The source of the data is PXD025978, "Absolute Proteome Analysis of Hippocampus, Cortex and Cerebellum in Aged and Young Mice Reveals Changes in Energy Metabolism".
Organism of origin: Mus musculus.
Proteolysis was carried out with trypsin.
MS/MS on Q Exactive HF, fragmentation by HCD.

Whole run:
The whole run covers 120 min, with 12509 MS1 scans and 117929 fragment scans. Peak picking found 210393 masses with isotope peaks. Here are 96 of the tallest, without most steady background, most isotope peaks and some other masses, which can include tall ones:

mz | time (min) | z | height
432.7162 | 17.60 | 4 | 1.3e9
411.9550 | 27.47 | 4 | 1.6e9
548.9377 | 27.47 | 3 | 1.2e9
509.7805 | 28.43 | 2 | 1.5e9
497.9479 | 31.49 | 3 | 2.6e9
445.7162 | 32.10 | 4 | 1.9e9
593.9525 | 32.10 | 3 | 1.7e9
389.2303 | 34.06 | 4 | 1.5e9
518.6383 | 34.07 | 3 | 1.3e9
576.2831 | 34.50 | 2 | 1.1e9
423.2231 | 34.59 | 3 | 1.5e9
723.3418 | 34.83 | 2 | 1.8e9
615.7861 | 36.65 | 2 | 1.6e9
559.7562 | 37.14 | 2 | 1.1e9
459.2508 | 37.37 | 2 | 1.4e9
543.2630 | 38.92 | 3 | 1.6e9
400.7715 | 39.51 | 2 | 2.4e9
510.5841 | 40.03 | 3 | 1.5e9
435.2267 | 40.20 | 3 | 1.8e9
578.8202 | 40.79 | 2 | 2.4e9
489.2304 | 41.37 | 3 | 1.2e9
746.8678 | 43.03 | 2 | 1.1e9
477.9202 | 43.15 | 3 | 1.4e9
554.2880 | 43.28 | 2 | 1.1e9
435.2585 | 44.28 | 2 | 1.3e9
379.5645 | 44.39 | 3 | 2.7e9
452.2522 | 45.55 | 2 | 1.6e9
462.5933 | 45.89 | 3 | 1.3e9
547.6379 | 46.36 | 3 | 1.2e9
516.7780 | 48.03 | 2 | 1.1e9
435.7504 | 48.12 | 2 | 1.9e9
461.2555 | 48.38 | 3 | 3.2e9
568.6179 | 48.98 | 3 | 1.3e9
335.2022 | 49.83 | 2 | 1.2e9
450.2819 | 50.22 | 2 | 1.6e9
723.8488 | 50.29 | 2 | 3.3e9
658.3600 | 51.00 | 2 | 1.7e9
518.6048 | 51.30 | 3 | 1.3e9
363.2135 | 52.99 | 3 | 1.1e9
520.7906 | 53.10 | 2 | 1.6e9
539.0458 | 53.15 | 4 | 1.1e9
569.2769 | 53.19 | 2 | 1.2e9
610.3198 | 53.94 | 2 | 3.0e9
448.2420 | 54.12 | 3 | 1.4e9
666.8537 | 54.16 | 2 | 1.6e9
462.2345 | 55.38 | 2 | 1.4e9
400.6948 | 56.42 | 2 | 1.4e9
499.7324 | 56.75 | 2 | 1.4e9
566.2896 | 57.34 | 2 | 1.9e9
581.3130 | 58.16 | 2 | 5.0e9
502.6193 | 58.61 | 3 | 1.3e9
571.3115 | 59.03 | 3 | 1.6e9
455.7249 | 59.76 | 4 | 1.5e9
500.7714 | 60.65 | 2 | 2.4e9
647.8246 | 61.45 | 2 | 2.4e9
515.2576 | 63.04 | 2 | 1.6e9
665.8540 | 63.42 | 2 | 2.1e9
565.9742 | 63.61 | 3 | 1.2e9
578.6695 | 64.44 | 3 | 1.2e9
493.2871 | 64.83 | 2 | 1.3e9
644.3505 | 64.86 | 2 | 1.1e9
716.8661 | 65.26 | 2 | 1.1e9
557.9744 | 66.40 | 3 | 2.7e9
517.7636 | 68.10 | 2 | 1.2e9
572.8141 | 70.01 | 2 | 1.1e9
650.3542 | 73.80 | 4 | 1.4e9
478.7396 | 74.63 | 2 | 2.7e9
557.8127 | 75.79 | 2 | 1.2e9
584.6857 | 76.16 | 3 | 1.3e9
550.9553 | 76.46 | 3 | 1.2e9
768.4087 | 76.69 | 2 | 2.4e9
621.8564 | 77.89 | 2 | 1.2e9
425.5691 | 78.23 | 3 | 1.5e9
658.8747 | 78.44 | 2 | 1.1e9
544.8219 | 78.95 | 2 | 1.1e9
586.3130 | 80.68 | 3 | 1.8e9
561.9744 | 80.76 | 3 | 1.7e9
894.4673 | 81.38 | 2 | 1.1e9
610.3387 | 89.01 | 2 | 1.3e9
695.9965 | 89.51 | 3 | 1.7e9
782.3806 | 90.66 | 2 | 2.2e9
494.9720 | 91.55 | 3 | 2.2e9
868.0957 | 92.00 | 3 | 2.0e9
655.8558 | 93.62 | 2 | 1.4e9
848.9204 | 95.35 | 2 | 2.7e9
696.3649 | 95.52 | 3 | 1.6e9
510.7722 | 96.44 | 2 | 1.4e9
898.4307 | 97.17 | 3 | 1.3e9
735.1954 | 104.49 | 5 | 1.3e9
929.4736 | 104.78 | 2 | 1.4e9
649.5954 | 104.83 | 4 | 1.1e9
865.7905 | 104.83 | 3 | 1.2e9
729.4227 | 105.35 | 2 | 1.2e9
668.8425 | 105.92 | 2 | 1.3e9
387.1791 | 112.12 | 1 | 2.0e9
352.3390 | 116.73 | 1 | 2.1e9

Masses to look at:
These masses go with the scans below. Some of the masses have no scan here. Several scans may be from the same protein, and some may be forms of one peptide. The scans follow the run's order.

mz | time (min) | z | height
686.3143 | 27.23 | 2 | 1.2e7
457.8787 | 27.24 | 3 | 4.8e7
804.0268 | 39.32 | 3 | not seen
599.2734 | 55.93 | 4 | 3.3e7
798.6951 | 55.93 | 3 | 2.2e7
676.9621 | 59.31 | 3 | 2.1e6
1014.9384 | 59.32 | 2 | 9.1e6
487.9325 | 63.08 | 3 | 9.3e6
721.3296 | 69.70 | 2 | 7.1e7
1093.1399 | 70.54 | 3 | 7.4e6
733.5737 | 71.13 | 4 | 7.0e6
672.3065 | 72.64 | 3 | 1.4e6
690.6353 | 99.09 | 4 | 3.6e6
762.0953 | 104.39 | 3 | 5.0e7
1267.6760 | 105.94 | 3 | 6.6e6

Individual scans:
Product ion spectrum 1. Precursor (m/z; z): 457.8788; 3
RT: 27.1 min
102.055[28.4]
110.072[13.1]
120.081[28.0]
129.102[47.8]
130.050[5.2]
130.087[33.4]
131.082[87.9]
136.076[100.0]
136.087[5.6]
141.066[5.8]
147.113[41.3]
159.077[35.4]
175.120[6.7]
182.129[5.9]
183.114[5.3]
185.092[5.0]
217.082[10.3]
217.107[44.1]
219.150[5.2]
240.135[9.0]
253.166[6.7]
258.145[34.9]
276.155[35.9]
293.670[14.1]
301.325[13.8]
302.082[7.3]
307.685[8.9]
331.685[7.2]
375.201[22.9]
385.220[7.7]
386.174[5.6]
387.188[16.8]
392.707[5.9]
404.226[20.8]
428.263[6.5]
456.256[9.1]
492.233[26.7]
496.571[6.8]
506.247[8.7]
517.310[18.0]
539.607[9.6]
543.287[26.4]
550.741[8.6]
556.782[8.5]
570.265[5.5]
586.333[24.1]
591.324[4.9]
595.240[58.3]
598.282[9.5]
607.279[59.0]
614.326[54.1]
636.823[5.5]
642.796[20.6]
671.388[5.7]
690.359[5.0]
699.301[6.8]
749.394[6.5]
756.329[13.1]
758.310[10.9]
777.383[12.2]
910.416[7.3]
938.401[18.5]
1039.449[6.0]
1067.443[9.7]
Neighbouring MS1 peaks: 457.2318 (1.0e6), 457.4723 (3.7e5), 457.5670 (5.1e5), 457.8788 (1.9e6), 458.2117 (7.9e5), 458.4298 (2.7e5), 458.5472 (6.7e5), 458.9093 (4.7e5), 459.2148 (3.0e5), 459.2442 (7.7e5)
Rank 1: SALRDAYCSEEK [near certain]
Assigned peaks: [(147.11, "y1+"), (276.16, "y2+"), (492.23, "y4+"), (595.24, "y5+"), (758.31, "y6+"), (550.74, "y9++"), (607.28, "y10++"), (642.80, "y11++"), (159.08, "b2+"), (428.26, "b4+"), (543.29, "b5+"), (614.33, "b6+"), (777.38, "b7+"), (129.10, "y1-H2O+"), (130.09, "y1-NH3+"), (258.15, "y2-H2O+"), (387.19, "y3-H2O+"), (598.28, "y10-H2O++"), (141.07, "b2-H2O+"), (131.08, "a2+"), (586.33, "a6+"), (749.39, "a7+"), (217.08, "internal-SE"), (385.22, "internal-LRD"), (456.26, "internal-ALRD"), (102.06, "imm E"), (136.08, "imm Y")]

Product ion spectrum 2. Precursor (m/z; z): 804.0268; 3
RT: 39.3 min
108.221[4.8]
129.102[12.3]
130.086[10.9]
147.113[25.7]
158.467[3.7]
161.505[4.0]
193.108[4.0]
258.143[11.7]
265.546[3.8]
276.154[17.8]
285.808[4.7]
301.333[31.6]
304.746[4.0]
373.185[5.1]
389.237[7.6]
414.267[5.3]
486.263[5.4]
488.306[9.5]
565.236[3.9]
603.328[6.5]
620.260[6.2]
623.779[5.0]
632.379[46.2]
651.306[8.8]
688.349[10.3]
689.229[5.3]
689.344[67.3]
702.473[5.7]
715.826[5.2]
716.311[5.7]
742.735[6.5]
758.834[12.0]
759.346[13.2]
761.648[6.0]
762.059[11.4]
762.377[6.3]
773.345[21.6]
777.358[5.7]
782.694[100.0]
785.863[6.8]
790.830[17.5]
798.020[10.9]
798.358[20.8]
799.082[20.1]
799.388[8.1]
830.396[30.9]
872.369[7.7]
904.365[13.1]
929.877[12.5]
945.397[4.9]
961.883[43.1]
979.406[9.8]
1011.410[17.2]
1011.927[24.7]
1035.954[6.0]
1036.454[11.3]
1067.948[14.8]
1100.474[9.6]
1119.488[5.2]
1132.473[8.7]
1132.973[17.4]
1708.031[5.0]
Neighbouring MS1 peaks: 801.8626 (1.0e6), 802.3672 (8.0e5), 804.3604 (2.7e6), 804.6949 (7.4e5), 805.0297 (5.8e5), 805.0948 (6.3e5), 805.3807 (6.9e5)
Rank 1: RESVVSGDDRAEEDM(ox)DDVLEK [near certain]
Assigned peaks: [(147.11, "y1+"), (276.15, "y2+"), (389.24, "y3+"), (488.31, "y4+"), (603.33, "y5+"), (790.83, "y13++"), (373.19, "b3+"), (830.40, "b8+"), (651.31, "b12++"), (715.83, "b13++"), (773.35, "b14++"), (904.37, "b16++"), (961.88, "b17++"), (1011.41, "b18++"), (1067.95, "b19++"), (1132.47, "b20++"), (129.10, "y1-H2O+"), (130.09, "y1-NH3+"), (258.14, "y2-H2O+"), (758.83, "y13-CH4SO++"), (782.69, "precursor-CH4SO+++"), (798.02, "precursor-H2O+++"), (798.36, "precursor-NH3+++"), (1132.97, "b20++ isotope")]

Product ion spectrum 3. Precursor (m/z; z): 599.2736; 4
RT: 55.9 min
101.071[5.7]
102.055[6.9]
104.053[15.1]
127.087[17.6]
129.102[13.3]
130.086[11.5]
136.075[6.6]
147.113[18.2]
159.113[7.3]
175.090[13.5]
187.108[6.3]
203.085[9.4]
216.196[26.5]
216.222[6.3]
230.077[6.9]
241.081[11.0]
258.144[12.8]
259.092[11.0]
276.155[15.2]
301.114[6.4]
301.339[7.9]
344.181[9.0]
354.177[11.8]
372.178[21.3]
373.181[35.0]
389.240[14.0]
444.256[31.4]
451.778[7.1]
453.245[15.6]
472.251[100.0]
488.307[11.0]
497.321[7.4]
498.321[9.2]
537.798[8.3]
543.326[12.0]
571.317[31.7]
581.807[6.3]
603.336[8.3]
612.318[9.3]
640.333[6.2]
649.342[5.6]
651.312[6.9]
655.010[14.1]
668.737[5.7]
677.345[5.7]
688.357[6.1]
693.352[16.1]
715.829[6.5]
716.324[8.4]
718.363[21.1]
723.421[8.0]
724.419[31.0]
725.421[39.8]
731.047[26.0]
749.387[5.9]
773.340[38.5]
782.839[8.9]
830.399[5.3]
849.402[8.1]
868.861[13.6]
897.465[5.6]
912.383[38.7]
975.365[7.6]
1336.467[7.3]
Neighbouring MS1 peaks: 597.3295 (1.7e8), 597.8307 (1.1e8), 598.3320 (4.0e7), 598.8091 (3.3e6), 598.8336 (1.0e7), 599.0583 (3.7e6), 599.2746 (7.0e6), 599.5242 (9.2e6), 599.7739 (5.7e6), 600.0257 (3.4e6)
Against scan 2, the neutral mass is about 15.99 Da lighter. Recurring here: scan 2's b12++, b13++, b14++, y1+, y2+, y3+, y4+ and y5+. Moved by the same mass, divided by the ion's charge: that scan's y13++ to 782.84.
Rank 1: RESVVSGDDRAEEDMDDVLEK [near certain]
Assigned peaks: [(147.11, "y1+"), (276.16, "y2+"), (389.24, "y3+"), (488.31, "y4+"), (603.34, "y5+"), (718.36, "y6+"), (849.40, "y7+"), (782.84, "y13++"), (868.86, "y15++"), (912.38, "y16++"), (373.18, "b3+"), (472.25, "b4+"), (571.32, "b5+"), (830.40, "b8+"), (651.31, "b12++"), (715.83, "b13++"), (773.34, "b14++"), (129.10, "y1-H2O+"), (130.09, "y1-NH3+"), (258.14, "y2-H2O+"), (716.32, "y12-H2O++"), (444.26, "a4+"), (543.33, "a5+"), (159.11, "internal-SV-CO"), (187.11, "internal-SV"), (241.08, "internal-EE-H2O"), (259.09, "internal-EE"), (102.06, "imm E"), (104.05, "imm M")]

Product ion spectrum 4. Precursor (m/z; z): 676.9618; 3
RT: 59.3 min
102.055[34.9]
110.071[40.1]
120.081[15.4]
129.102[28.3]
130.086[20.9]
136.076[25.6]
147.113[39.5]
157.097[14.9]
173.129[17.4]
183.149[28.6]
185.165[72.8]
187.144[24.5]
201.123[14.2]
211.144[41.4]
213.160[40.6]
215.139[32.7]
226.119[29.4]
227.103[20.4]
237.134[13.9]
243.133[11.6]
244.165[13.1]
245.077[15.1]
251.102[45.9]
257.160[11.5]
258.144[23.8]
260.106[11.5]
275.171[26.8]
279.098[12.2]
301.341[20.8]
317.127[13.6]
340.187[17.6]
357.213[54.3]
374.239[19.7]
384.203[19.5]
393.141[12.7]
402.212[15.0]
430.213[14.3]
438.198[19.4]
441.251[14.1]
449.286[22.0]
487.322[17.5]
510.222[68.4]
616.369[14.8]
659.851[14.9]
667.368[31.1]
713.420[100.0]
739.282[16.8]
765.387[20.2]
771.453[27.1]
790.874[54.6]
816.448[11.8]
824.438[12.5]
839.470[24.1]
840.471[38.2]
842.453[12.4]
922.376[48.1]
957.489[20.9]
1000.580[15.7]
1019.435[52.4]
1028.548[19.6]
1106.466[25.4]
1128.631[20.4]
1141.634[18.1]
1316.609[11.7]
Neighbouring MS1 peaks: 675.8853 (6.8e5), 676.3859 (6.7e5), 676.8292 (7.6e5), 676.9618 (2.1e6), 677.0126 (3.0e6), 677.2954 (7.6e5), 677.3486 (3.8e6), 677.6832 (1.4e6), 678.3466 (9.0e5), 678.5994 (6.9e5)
Rank 1: DYNASASTISPPSSMEEDK [very likely]
Assigned peaks: [(147.11, "y1+"), (922.38, "y8+"), (1019.44, "y9+"), (510.22, "y9++"), (1106.47, "y10+"), (279.10, "b2+"), (393.14, "b3+"), (129.10, "y1-H2O+"), (130.09, "y1-NH3+"), (251.10, "a2+"), (102.06, "imm E"), (136.08, "imm Y")]
Another precursor seems to contribute: VLVHPPQDGEDEPELVQK/3 at m/z 677.01, with b2+ 213.16, y2+ 275.17, y3+ 374.24, b4+ 449.29, y4+ 487.32, y5+ 616.37, y6+ 713.42, b7+ 771.45, y8+ 957.49, b12+ 1316.61

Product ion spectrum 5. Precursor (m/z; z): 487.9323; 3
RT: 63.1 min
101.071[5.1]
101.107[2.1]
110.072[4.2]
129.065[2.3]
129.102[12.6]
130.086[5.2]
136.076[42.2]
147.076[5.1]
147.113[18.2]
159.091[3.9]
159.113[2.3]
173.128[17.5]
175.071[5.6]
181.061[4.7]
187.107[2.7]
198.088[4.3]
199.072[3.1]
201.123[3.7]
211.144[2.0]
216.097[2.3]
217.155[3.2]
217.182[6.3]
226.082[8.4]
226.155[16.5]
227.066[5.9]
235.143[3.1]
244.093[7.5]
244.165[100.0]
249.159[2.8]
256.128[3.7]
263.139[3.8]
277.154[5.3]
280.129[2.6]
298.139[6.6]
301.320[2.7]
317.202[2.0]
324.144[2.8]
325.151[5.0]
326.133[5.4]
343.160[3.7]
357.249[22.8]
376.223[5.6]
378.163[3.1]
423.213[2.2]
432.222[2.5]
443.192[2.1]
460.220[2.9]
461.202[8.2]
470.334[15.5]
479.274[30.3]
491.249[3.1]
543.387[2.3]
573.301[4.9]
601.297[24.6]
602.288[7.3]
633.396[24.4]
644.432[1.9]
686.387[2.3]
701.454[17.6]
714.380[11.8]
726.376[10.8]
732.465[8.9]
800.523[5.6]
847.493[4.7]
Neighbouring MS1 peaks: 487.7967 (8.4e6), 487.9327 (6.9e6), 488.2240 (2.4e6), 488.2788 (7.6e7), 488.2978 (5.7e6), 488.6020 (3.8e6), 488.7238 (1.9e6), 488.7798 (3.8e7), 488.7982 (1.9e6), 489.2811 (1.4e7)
Rank 1: SLIVWHPANPAEK [toss-up]
Assigned peaks: [(147.11, "y1+"), (726.38, "y7+"), (432.22, "y8++"), (201.12, "b2+"), (129.10, "y1-H2O+"), (130.09, "y1-NH3+"), (423.21, "y8-H2O++"), (173.13, "a2+"), (101.11, "imm K"), (110.07, "imm H"), (159.09, "imm W")]

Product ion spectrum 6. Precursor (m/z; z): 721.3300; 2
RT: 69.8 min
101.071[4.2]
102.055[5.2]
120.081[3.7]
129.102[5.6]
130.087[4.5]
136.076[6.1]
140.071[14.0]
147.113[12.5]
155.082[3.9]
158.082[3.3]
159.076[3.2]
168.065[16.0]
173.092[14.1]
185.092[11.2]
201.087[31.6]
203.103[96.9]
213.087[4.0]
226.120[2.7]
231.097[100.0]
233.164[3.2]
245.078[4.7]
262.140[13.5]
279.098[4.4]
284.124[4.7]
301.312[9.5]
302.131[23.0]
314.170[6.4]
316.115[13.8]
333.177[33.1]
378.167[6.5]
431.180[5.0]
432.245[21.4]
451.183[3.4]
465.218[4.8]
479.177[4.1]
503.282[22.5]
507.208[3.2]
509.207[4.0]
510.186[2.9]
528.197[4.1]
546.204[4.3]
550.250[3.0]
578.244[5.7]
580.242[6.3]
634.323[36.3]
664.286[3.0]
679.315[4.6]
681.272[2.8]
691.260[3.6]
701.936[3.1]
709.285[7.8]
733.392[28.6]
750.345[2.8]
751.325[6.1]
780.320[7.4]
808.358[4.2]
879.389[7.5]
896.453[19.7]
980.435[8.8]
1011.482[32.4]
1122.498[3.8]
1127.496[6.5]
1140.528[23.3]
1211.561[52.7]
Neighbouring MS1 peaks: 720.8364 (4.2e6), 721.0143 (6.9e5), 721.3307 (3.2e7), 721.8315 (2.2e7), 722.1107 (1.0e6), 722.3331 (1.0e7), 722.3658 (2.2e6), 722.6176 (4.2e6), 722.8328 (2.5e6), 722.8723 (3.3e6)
Rank 1: TEAEDYVMAVADK [near certain]
Assigned peaks: [(147.11, "y1+"), (262.14, "y2+"), (333.18, "y3+"), (432.25, "y4+"), (503.28, "y5+"), (634.32, "y6+"), (733.39, "y7+"), (896.45, "y8+"), (1011.48, "y9+"), (1140.53, "y10+"), (1211.56, "y11+"), (231.10, "b2+"), (302.13, "b3+"), (431.18, "b4+"), (546.20, "b5+"), (129.10, "y1-H2O+"), (130.09, "y1-NH3+"), (213.09, "b2-H2O+"), (284.12, "b3-H2O+"), (528.20, "b5-H2O+"), (691.26, "b6-H2O+"), (203.10, "a2+"), (245.08, "internal-ED"), (279.10, "internal-DY"), (316.12, "internal-AED"), (378.17, "internal-DYV"), (465.22, "internal-YVMA"), (479.18, "internal-AEDY"), (507.21, "internal-EDYV"), (509.21, "internal-DYVM"), (102.06, "imm E"), (136.08, "imm Y")]
Another precursor seems to contribute: AELFTQSCADLDK/2 at m/z 720.84, with b2+ 201.09, b3+ 314.17, y7+ 751.33, y8+ 879.39, y9+ 980.44, y10+ 1127.50

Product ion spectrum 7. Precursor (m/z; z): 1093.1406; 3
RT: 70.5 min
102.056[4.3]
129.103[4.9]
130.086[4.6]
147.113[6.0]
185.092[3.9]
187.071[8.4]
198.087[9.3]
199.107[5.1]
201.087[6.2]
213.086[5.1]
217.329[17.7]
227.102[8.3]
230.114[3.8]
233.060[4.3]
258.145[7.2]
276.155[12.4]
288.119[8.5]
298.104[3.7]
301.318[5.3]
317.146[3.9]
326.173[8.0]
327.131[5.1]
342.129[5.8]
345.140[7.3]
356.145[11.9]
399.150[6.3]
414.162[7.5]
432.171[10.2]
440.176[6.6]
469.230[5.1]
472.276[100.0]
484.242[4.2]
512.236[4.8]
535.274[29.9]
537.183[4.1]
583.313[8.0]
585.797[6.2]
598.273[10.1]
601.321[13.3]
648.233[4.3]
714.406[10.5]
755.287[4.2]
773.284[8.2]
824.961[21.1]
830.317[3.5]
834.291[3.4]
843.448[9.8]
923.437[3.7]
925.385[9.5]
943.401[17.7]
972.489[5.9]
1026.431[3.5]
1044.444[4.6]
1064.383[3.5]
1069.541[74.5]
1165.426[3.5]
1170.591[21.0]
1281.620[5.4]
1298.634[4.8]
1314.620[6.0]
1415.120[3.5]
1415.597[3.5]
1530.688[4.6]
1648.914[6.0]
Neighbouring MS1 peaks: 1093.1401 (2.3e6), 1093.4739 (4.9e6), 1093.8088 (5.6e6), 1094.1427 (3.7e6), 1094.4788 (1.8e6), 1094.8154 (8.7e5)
Rank 1: GSAESPDEGITTTEGEGECEQTPEELEPVEK [near certain]
Assigned peaks: [(147.11, "y1+"), (276.16, "y2+"), (472.28, "y4+"), (601.32, "y5+"), (714.41, "y6+"), (843.45, "y7+"), (972.49, "y8+"), (1069.54, "y9+"), (535.27, "y9++"), (1170.59, "y10+"), (585.80, "y10++"), (1298.63, "y11+"), (1530.69, "y13+"), (345.14, "b4+"), (432.17, "b5+"), (830.32, "b9+"), (943.40, "b10+"), (1044.44, "b11+"), (129.10, "y1-H2O+"), (130.09, "y1-NH3+"), (258.15, "y2-H2O+"), (583.31, "y5-H2O+"), (1281.62, "y11-NH3+"), (1415.12, "y26-NH3++"), (198.09, "b3-H2O+"), (327.13, "b4-H2O+"), (414.16, "b5-H2O+"), (755.29, "b8-H2O+"), (925.39, "b10-H2O+"), (1026.43, "b11-H2O+"), (317.15, "a4+"), (185.09, "internal-SP"), (187.07, "internal-EG"), (199.11, "internal-TP"), (201.09, "internal-AE"), (213.09, "internal-PD"), (227.10, "internal-PE"), (230.11, "internal-QT"), (233.06, "internal-EC"), (288.12, "internal-SAE"), (326.17, "internal-EPV"), (342.13, "internal-PDE"), (356.15, "internal-PEE"), (399.15, "internal-PDEG"), (469.23, "internal-PEEL"), (512.24, "internal-PDEGI"), (598.27, "internal-PEELE"), (102.06, "imm E")]

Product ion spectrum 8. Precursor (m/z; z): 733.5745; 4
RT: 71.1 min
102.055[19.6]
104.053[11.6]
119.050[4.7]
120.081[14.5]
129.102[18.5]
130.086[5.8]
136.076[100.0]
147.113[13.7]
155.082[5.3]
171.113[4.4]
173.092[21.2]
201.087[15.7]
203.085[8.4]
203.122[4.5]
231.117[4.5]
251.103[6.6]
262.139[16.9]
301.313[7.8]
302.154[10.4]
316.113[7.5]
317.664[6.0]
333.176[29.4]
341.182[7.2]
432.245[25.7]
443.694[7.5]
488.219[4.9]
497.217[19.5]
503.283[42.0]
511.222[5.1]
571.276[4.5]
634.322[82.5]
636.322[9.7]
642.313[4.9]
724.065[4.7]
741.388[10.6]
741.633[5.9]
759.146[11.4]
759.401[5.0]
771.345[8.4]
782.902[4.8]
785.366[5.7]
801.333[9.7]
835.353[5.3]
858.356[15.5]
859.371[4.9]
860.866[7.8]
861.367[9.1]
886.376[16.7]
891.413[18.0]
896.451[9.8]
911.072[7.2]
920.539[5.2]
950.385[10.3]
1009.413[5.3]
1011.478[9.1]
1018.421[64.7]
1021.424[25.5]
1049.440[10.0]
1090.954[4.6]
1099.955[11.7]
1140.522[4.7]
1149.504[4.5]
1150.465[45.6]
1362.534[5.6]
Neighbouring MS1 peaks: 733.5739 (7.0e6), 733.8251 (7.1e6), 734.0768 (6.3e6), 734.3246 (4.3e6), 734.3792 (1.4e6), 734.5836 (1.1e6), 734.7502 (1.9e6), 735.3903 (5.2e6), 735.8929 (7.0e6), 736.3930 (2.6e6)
Against scan 6, the neutral mass is about 1489.62 Da heavier. Shared peaks include that scan's y2+, y3+, y4+, y5+, y6+, y8+, y9+ and y10+.
Rank 1: AEDAREEGYEPDKTEAEDYVMAVADK [near certain]
Assigned peaks: [(147.11, "y1+"), (262.14, "y2+"), (333.18, "y3+"), (432.25, "y4+"), (503.28, "y5+"), (634.32, "y6+"), (317.66, "y6++"), (896.45, "y8+"), (1011.48, "y9+"), (1140.52, "y10+"), (785.37, "y14++"), (891.41, "y16++"), (911.07, "y24+++"), (201.09, "b2+"), (316.11, "b3+"), (801.33, "b7+"), (858.36, "b8+"), (1021.42, "b9+"), (511.22, "b9++"), (1150.47, "b10+"), (1362.53, "b12+"), (860.87, "b15++"), (1018.42, "b18++"), (1099.96, "b19++"), (129.10, "y1-H2O+"), (130.09, "y1-NH3+"), (1009.41, "b18-H2O++"), (1090.95, "b19-H2O++"), (173.09, "a2+"), (171.11, "internal-AV"), (203.09, "internal-MA"), (203.12, "internal-VM-CO"), (231.12, "internal-VM"), (302.15, "internal-VMA"), (341.18, "internal-PDK"), (642.31, "internal-PDKTEA"), (102.06, "imm E"), (104.05, "imm M"), (136.08, "imm Y"), (861.37, "b15++ isotope")]

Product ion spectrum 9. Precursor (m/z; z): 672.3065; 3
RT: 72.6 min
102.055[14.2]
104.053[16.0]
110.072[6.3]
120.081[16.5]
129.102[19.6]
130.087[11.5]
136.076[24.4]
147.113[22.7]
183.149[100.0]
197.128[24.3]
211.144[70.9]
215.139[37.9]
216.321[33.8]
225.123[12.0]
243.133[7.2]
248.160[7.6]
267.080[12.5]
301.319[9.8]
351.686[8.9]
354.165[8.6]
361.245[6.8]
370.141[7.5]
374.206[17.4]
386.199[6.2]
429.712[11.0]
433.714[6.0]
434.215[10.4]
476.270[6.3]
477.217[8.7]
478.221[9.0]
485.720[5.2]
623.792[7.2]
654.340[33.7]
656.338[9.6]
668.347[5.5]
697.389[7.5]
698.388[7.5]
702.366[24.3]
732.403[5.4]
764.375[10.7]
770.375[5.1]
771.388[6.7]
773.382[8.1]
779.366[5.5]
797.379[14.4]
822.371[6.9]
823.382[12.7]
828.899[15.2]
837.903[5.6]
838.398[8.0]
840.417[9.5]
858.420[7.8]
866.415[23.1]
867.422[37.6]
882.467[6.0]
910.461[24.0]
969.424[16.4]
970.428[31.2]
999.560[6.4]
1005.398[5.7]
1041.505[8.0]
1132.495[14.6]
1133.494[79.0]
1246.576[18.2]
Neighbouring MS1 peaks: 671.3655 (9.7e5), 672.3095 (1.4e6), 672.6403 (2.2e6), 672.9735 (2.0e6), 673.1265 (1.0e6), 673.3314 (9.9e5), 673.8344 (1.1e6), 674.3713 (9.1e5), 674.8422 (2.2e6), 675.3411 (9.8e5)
Rank 1: ELEAERSLMSS(ph)PEDLTK [very likely]
Assigned peaks: [(147.11, "y1+"), (248.16, "y2+"), (361.25, "y3+"), (476.27, "y4+"), (702.37, "y6+"), (351.69, "y6++"), (822.37, "y14++"), (243.13, "b2+"), (129.10, "y1-H2O+"), (130.09, "y1-NH3+"), (771.39, "y7-H3PO4+"), (386.20, "y7-H3PO4++"), (858.42, "y8-H3PO4+"), (429.71, "y8-H3PO4++"), (773.38, "y14-H3PO4++"), (837.90, "y15-H3PO4++"), (225.12, "b2-H2O+"), (354.17, "b3-H2O+"), (797.38, "b7-H2O+"), (910.46, "b8-H2O+"), (1041.51, "b9-H2O+"), (102.06, "a1+"), (215.14, "a2+"), (104.05, "imm M"), (838.40, "y15-H3PO4++ isotope")]

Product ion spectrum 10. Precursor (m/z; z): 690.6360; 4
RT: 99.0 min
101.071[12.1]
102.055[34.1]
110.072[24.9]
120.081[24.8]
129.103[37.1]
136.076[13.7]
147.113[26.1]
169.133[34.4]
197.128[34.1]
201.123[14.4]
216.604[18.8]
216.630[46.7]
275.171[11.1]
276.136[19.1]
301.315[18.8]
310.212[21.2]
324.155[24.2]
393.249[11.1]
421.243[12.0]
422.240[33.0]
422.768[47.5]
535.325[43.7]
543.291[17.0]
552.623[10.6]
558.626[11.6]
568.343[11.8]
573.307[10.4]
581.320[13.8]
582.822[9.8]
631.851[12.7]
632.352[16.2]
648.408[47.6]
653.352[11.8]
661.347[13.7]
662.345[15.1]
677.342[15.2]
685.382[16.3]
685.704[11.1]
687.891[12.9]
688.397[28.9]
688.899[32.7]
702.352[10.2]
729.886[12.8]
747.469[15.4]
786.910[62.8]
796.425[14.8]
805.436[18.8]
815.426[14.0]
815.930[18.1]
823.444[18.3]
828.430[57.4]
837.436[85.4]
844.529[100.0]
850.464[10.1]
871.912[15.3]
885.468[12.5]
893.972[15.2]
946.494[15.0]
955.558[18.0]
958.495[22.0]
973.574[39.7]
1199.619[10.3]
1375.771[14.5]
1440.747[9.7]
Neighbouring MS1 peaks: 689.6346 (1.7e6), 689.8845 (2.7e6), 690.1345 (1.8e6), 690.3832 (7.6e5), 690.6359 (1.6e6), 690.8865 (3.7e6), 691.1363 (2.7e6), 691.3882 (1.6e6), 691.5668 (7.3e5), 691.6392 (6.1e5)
Rank 1: LSM(ox)KPEPLFRSVGNTIEPVILFQK [near certain]
Assigned peaks: [(147.11, "y1+"), (275.17, "y2+"), (422.24, "y3+"), (535.33, "y4+"), (648.41, "y5+"), (747.47, "y6+"), (844.53, "y7+"), (422.77, "y7++"), (973.57, "y8+"), (201.12, "b2+"), (573.31, "b5+"), (702.35, "b6+"), (729.89, "b13++"), (786.91, "b14++"), (837.44, "b15++"), (558.63, "b15+++"), (893.97, "b16++"), (958.50, "b17++"), (129.10, "y1-H2O+"), (955.56, "y8-H2O+"), (828.43, "b15-H2O++"), (885.47, "b16-NH3++"), (169.13, "internal-PV-CO"), (197.13, "internal-PV"), (276.14, "internal-M(ox)K"), (310.21, "internal-PVI"), (324.16, "internal-PEP"), (101.07, "imm Q"), (102.06, "imm E"), (120.08, "imm F")]

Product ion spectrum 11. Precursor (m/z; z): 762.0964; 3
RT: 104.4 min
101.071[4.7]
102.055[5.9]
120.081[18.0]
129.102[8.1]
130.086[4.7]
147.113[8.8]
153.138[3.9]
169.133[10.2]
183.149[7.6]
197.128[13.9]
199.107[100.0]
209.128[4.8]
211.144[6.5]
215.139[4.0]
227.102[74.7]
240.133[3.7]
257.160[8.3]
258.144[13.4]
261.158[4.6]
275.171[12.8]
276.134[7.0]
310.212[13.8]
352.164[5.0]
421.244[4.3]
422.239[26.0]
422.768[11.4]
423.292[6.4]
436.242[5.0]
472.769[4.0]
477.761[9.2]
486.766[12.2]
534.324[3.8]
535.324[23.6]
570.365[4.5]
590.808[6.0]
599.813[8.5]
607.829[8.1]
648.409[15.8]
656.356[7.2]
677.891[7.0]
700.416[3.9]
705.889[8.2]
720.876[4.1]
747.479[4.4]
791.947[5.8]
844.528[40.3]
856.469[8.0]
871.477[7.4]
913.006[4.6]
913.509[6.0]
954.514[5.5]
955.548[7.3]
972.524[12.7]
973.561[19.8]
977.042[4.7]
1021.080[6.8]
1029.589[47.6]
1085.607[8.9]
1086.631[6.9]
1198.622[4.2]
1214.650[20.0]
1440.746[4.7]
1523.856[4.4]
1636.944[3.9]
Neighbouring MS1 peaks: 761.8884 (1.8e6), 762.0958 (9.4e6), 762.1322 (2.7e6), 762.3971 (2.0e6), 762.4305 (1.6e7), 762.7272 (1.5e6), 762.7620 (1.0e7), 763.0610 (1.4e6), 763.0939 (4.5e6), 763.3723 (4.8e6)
Compared with scan 10, the neutral mass is about 475.25 Da lighter. Recurring here: scan 10's y2+, y3+, y4+, y5+, y6+, y7+, y7++ and y8+. Shifted by that mass, divided by the ion's charge: scan 10's b6+ to 227.10 (b2+ here), b15++ to 599.81 (b11++ here), b16++ to 656.36 (b12++ here), b17++ to 720.88 (b13++ here).
Rank 1: PEPLFRSVGNTIEPVILFQK [near certain]
Assigned peaks: [(147.11, "y1+"), (275.17, "y2+"), (422.24, "y3+"), (535.32, "y4+"), (648.41, "y5+"), (747.48, "y6+"), (844.53, "y7+"), (422.77, "y7++"), (973.56, "y8+"), (1029.59, "y18++"), (227.10, "b2+"), (1198.62, "b11+"), (599.81, "b11++"), (656.36, "b12++"), (1440.75, "b13+"), (720.88, "b13++"), (129.10, "y1-H2O+"), (130.09, "y1-NH3+"), (257.16, "y2-H2O+"), (258.14, "y2-NH3+"), (1021.08, "y18-NH3++"), (1085.61, "y19-NH3++"), (590.81, "b11-H2O++"), (199.11, "a2+"), (169.13, "internal-PV-CO"), (183.15, "internal-PL-CO"), (197.13, "internal-PV"), (211.14, "internal-PL"), (215.14, "internal-TI"), (261.16, "internal-LF"), (276.13, "internal-FQ"), (310.21, "internal-PVI"), (570.37, "internal-PVILF"), (700.42, "internal-PLFRSV"), (101.07, "imm Q"), (102.06, "imm E"), (120.08, "imm F")]

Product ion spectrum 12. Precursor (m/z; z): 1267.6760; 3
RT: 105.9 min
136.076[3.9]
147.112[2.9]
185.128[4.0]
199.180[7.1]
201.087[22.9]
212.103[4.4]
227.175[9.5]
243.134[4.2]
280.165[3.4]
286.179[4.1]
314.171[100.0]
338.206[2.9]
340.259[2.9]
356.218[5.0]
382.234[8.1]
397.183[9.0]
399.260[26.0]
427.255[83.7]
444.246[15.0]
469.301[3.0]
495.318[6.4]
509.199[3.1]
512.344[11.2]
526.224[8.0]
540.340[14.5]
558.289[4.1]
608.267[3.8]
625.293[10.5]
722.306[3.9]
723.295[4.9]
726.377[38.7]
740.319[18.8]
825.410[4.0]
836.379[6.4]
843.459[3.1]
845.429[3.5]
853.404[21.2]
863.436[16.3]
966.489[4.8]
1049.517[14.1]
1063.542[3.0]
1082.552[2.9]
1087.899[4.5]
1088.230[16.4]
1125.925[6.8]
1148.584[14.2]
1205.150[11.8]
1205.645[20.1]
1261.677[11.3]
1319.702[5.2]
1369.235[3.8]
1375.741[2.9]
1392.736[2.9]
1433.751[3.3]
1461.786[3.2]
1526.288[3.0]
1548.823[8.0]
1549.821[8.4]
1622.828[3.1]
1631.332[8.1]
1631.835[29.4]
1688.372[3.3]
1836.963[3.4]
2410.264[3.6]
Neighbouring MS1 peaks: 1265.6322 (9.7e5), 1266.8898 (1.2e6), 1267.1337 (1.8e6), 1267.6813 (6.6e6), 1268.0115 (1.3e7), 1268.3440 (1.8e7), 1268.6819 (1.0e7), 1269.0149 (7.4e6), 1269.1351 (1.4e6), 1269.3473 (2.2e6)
Rank 1: AELILPNGQEVDIPISYLTSVSSLIVWHPANPAEK [very likely]
Assigned peaks: [(147.11, "y1+"), (444.25, "y4+"), (558.29, "y5+"), (726.38, "y7+"), (863.44, "y8+"), (1049.52, "y9+"), (1148.58, "y10+"), (1261.68, "y11+"), (1461.79, "y13+"), (1548.82, "y14+"), (1205.15, "y22++"), (1631.33, "y30++"), (201.09, "b2+"), (314.17, "b3+"), (427.26, "b4+"), (540.34, "b5+"), (1392.74, "b13+"), (845.43, "y8-H2O+"), (1622.83, "y30-NH3++"), (286.18, "a3+"), (399.26, "a4+"), (512.34, "a5+"), (199.18, "internal-LI-CO"), (212.10, "internal-PN"), (227.18, "internal-LI"), (243.13, "internal-EL"), (338.21, "internal-ELI-H2O"), (340.26, "internal-LIL"), (356.22, "internal-ELI"), (397.18, "internal-PNGQ"), (469.30, "internal-ELIL"), (526.22, "internal-PNGQE"), (625.29, "internal-PNGQEV"), (136.08, "imm Y"), (1205.65, "y22++ isotope"), (1549.82, "y14+ isotope"), (1631.84, "y30++ isotope")]

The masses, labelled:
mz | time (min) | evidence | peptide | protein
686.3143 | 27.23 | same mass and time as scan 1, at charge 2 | SALRDAYCSEEK | Map1b
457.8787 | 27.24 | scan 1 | SALRDAYCSEEK | Map1b
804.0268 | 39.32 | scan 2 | RESVVSGDDRAEEDM(ox)DDVLEK | Map1b
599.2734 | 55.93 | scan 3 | RESVVSGDDRAEEDMDDVLEK | Map1b
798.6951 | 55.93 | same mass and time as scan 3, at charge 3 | RESVVSGDDRAEEDMDDVLEK | Map1b
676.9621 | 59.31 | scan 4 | DYNASASTISPPSSMEEDK | Map1b
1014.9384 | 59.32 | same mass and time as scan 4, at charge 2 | DYNASASTISPPSSMEEDK | Map1b
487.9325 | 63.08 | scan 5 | SLIVWHPANPAEK (uncertain) | Map1b, if the peptide is right
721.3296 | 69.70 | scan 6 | TEAEDYVMAVADK | Map1b
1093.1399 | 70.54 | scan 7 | GSAESPDEGITTTEGEGECEQTPEELEPVEK | Map1b
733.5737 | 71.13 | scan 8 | AEDAREEGYEPDKTEAEDYVMAVADK | Map1b
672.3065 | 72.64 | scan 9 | ELEAERSLMSS(ph)PEDLTK | Map1b
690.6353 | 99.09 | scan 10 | LSM(ox)KPEPLFRSVGNTIEPVILFQK | Map1b
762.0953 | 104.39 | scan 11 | PEPLFRSVGNTIEPVILFQK | Map1b
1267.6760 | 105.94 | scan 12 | AELILPNGQEVDIPISYLTSVSSLIVWHPANPAEK | Map1b

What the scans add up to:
- Scans 1, 2, 3, 4, 6, 7, 8, 9, 10, 11 and 12: 10 peptides of Microtubule-associated protein 1B (Map1b, P14873). These scans cover residues 391-414, 449-483, 819-835, 884-914, 987-1007, 1023-1048, 1195-1213 and 1217-1228 of its 2464 residues. Scan 5 may belong here too.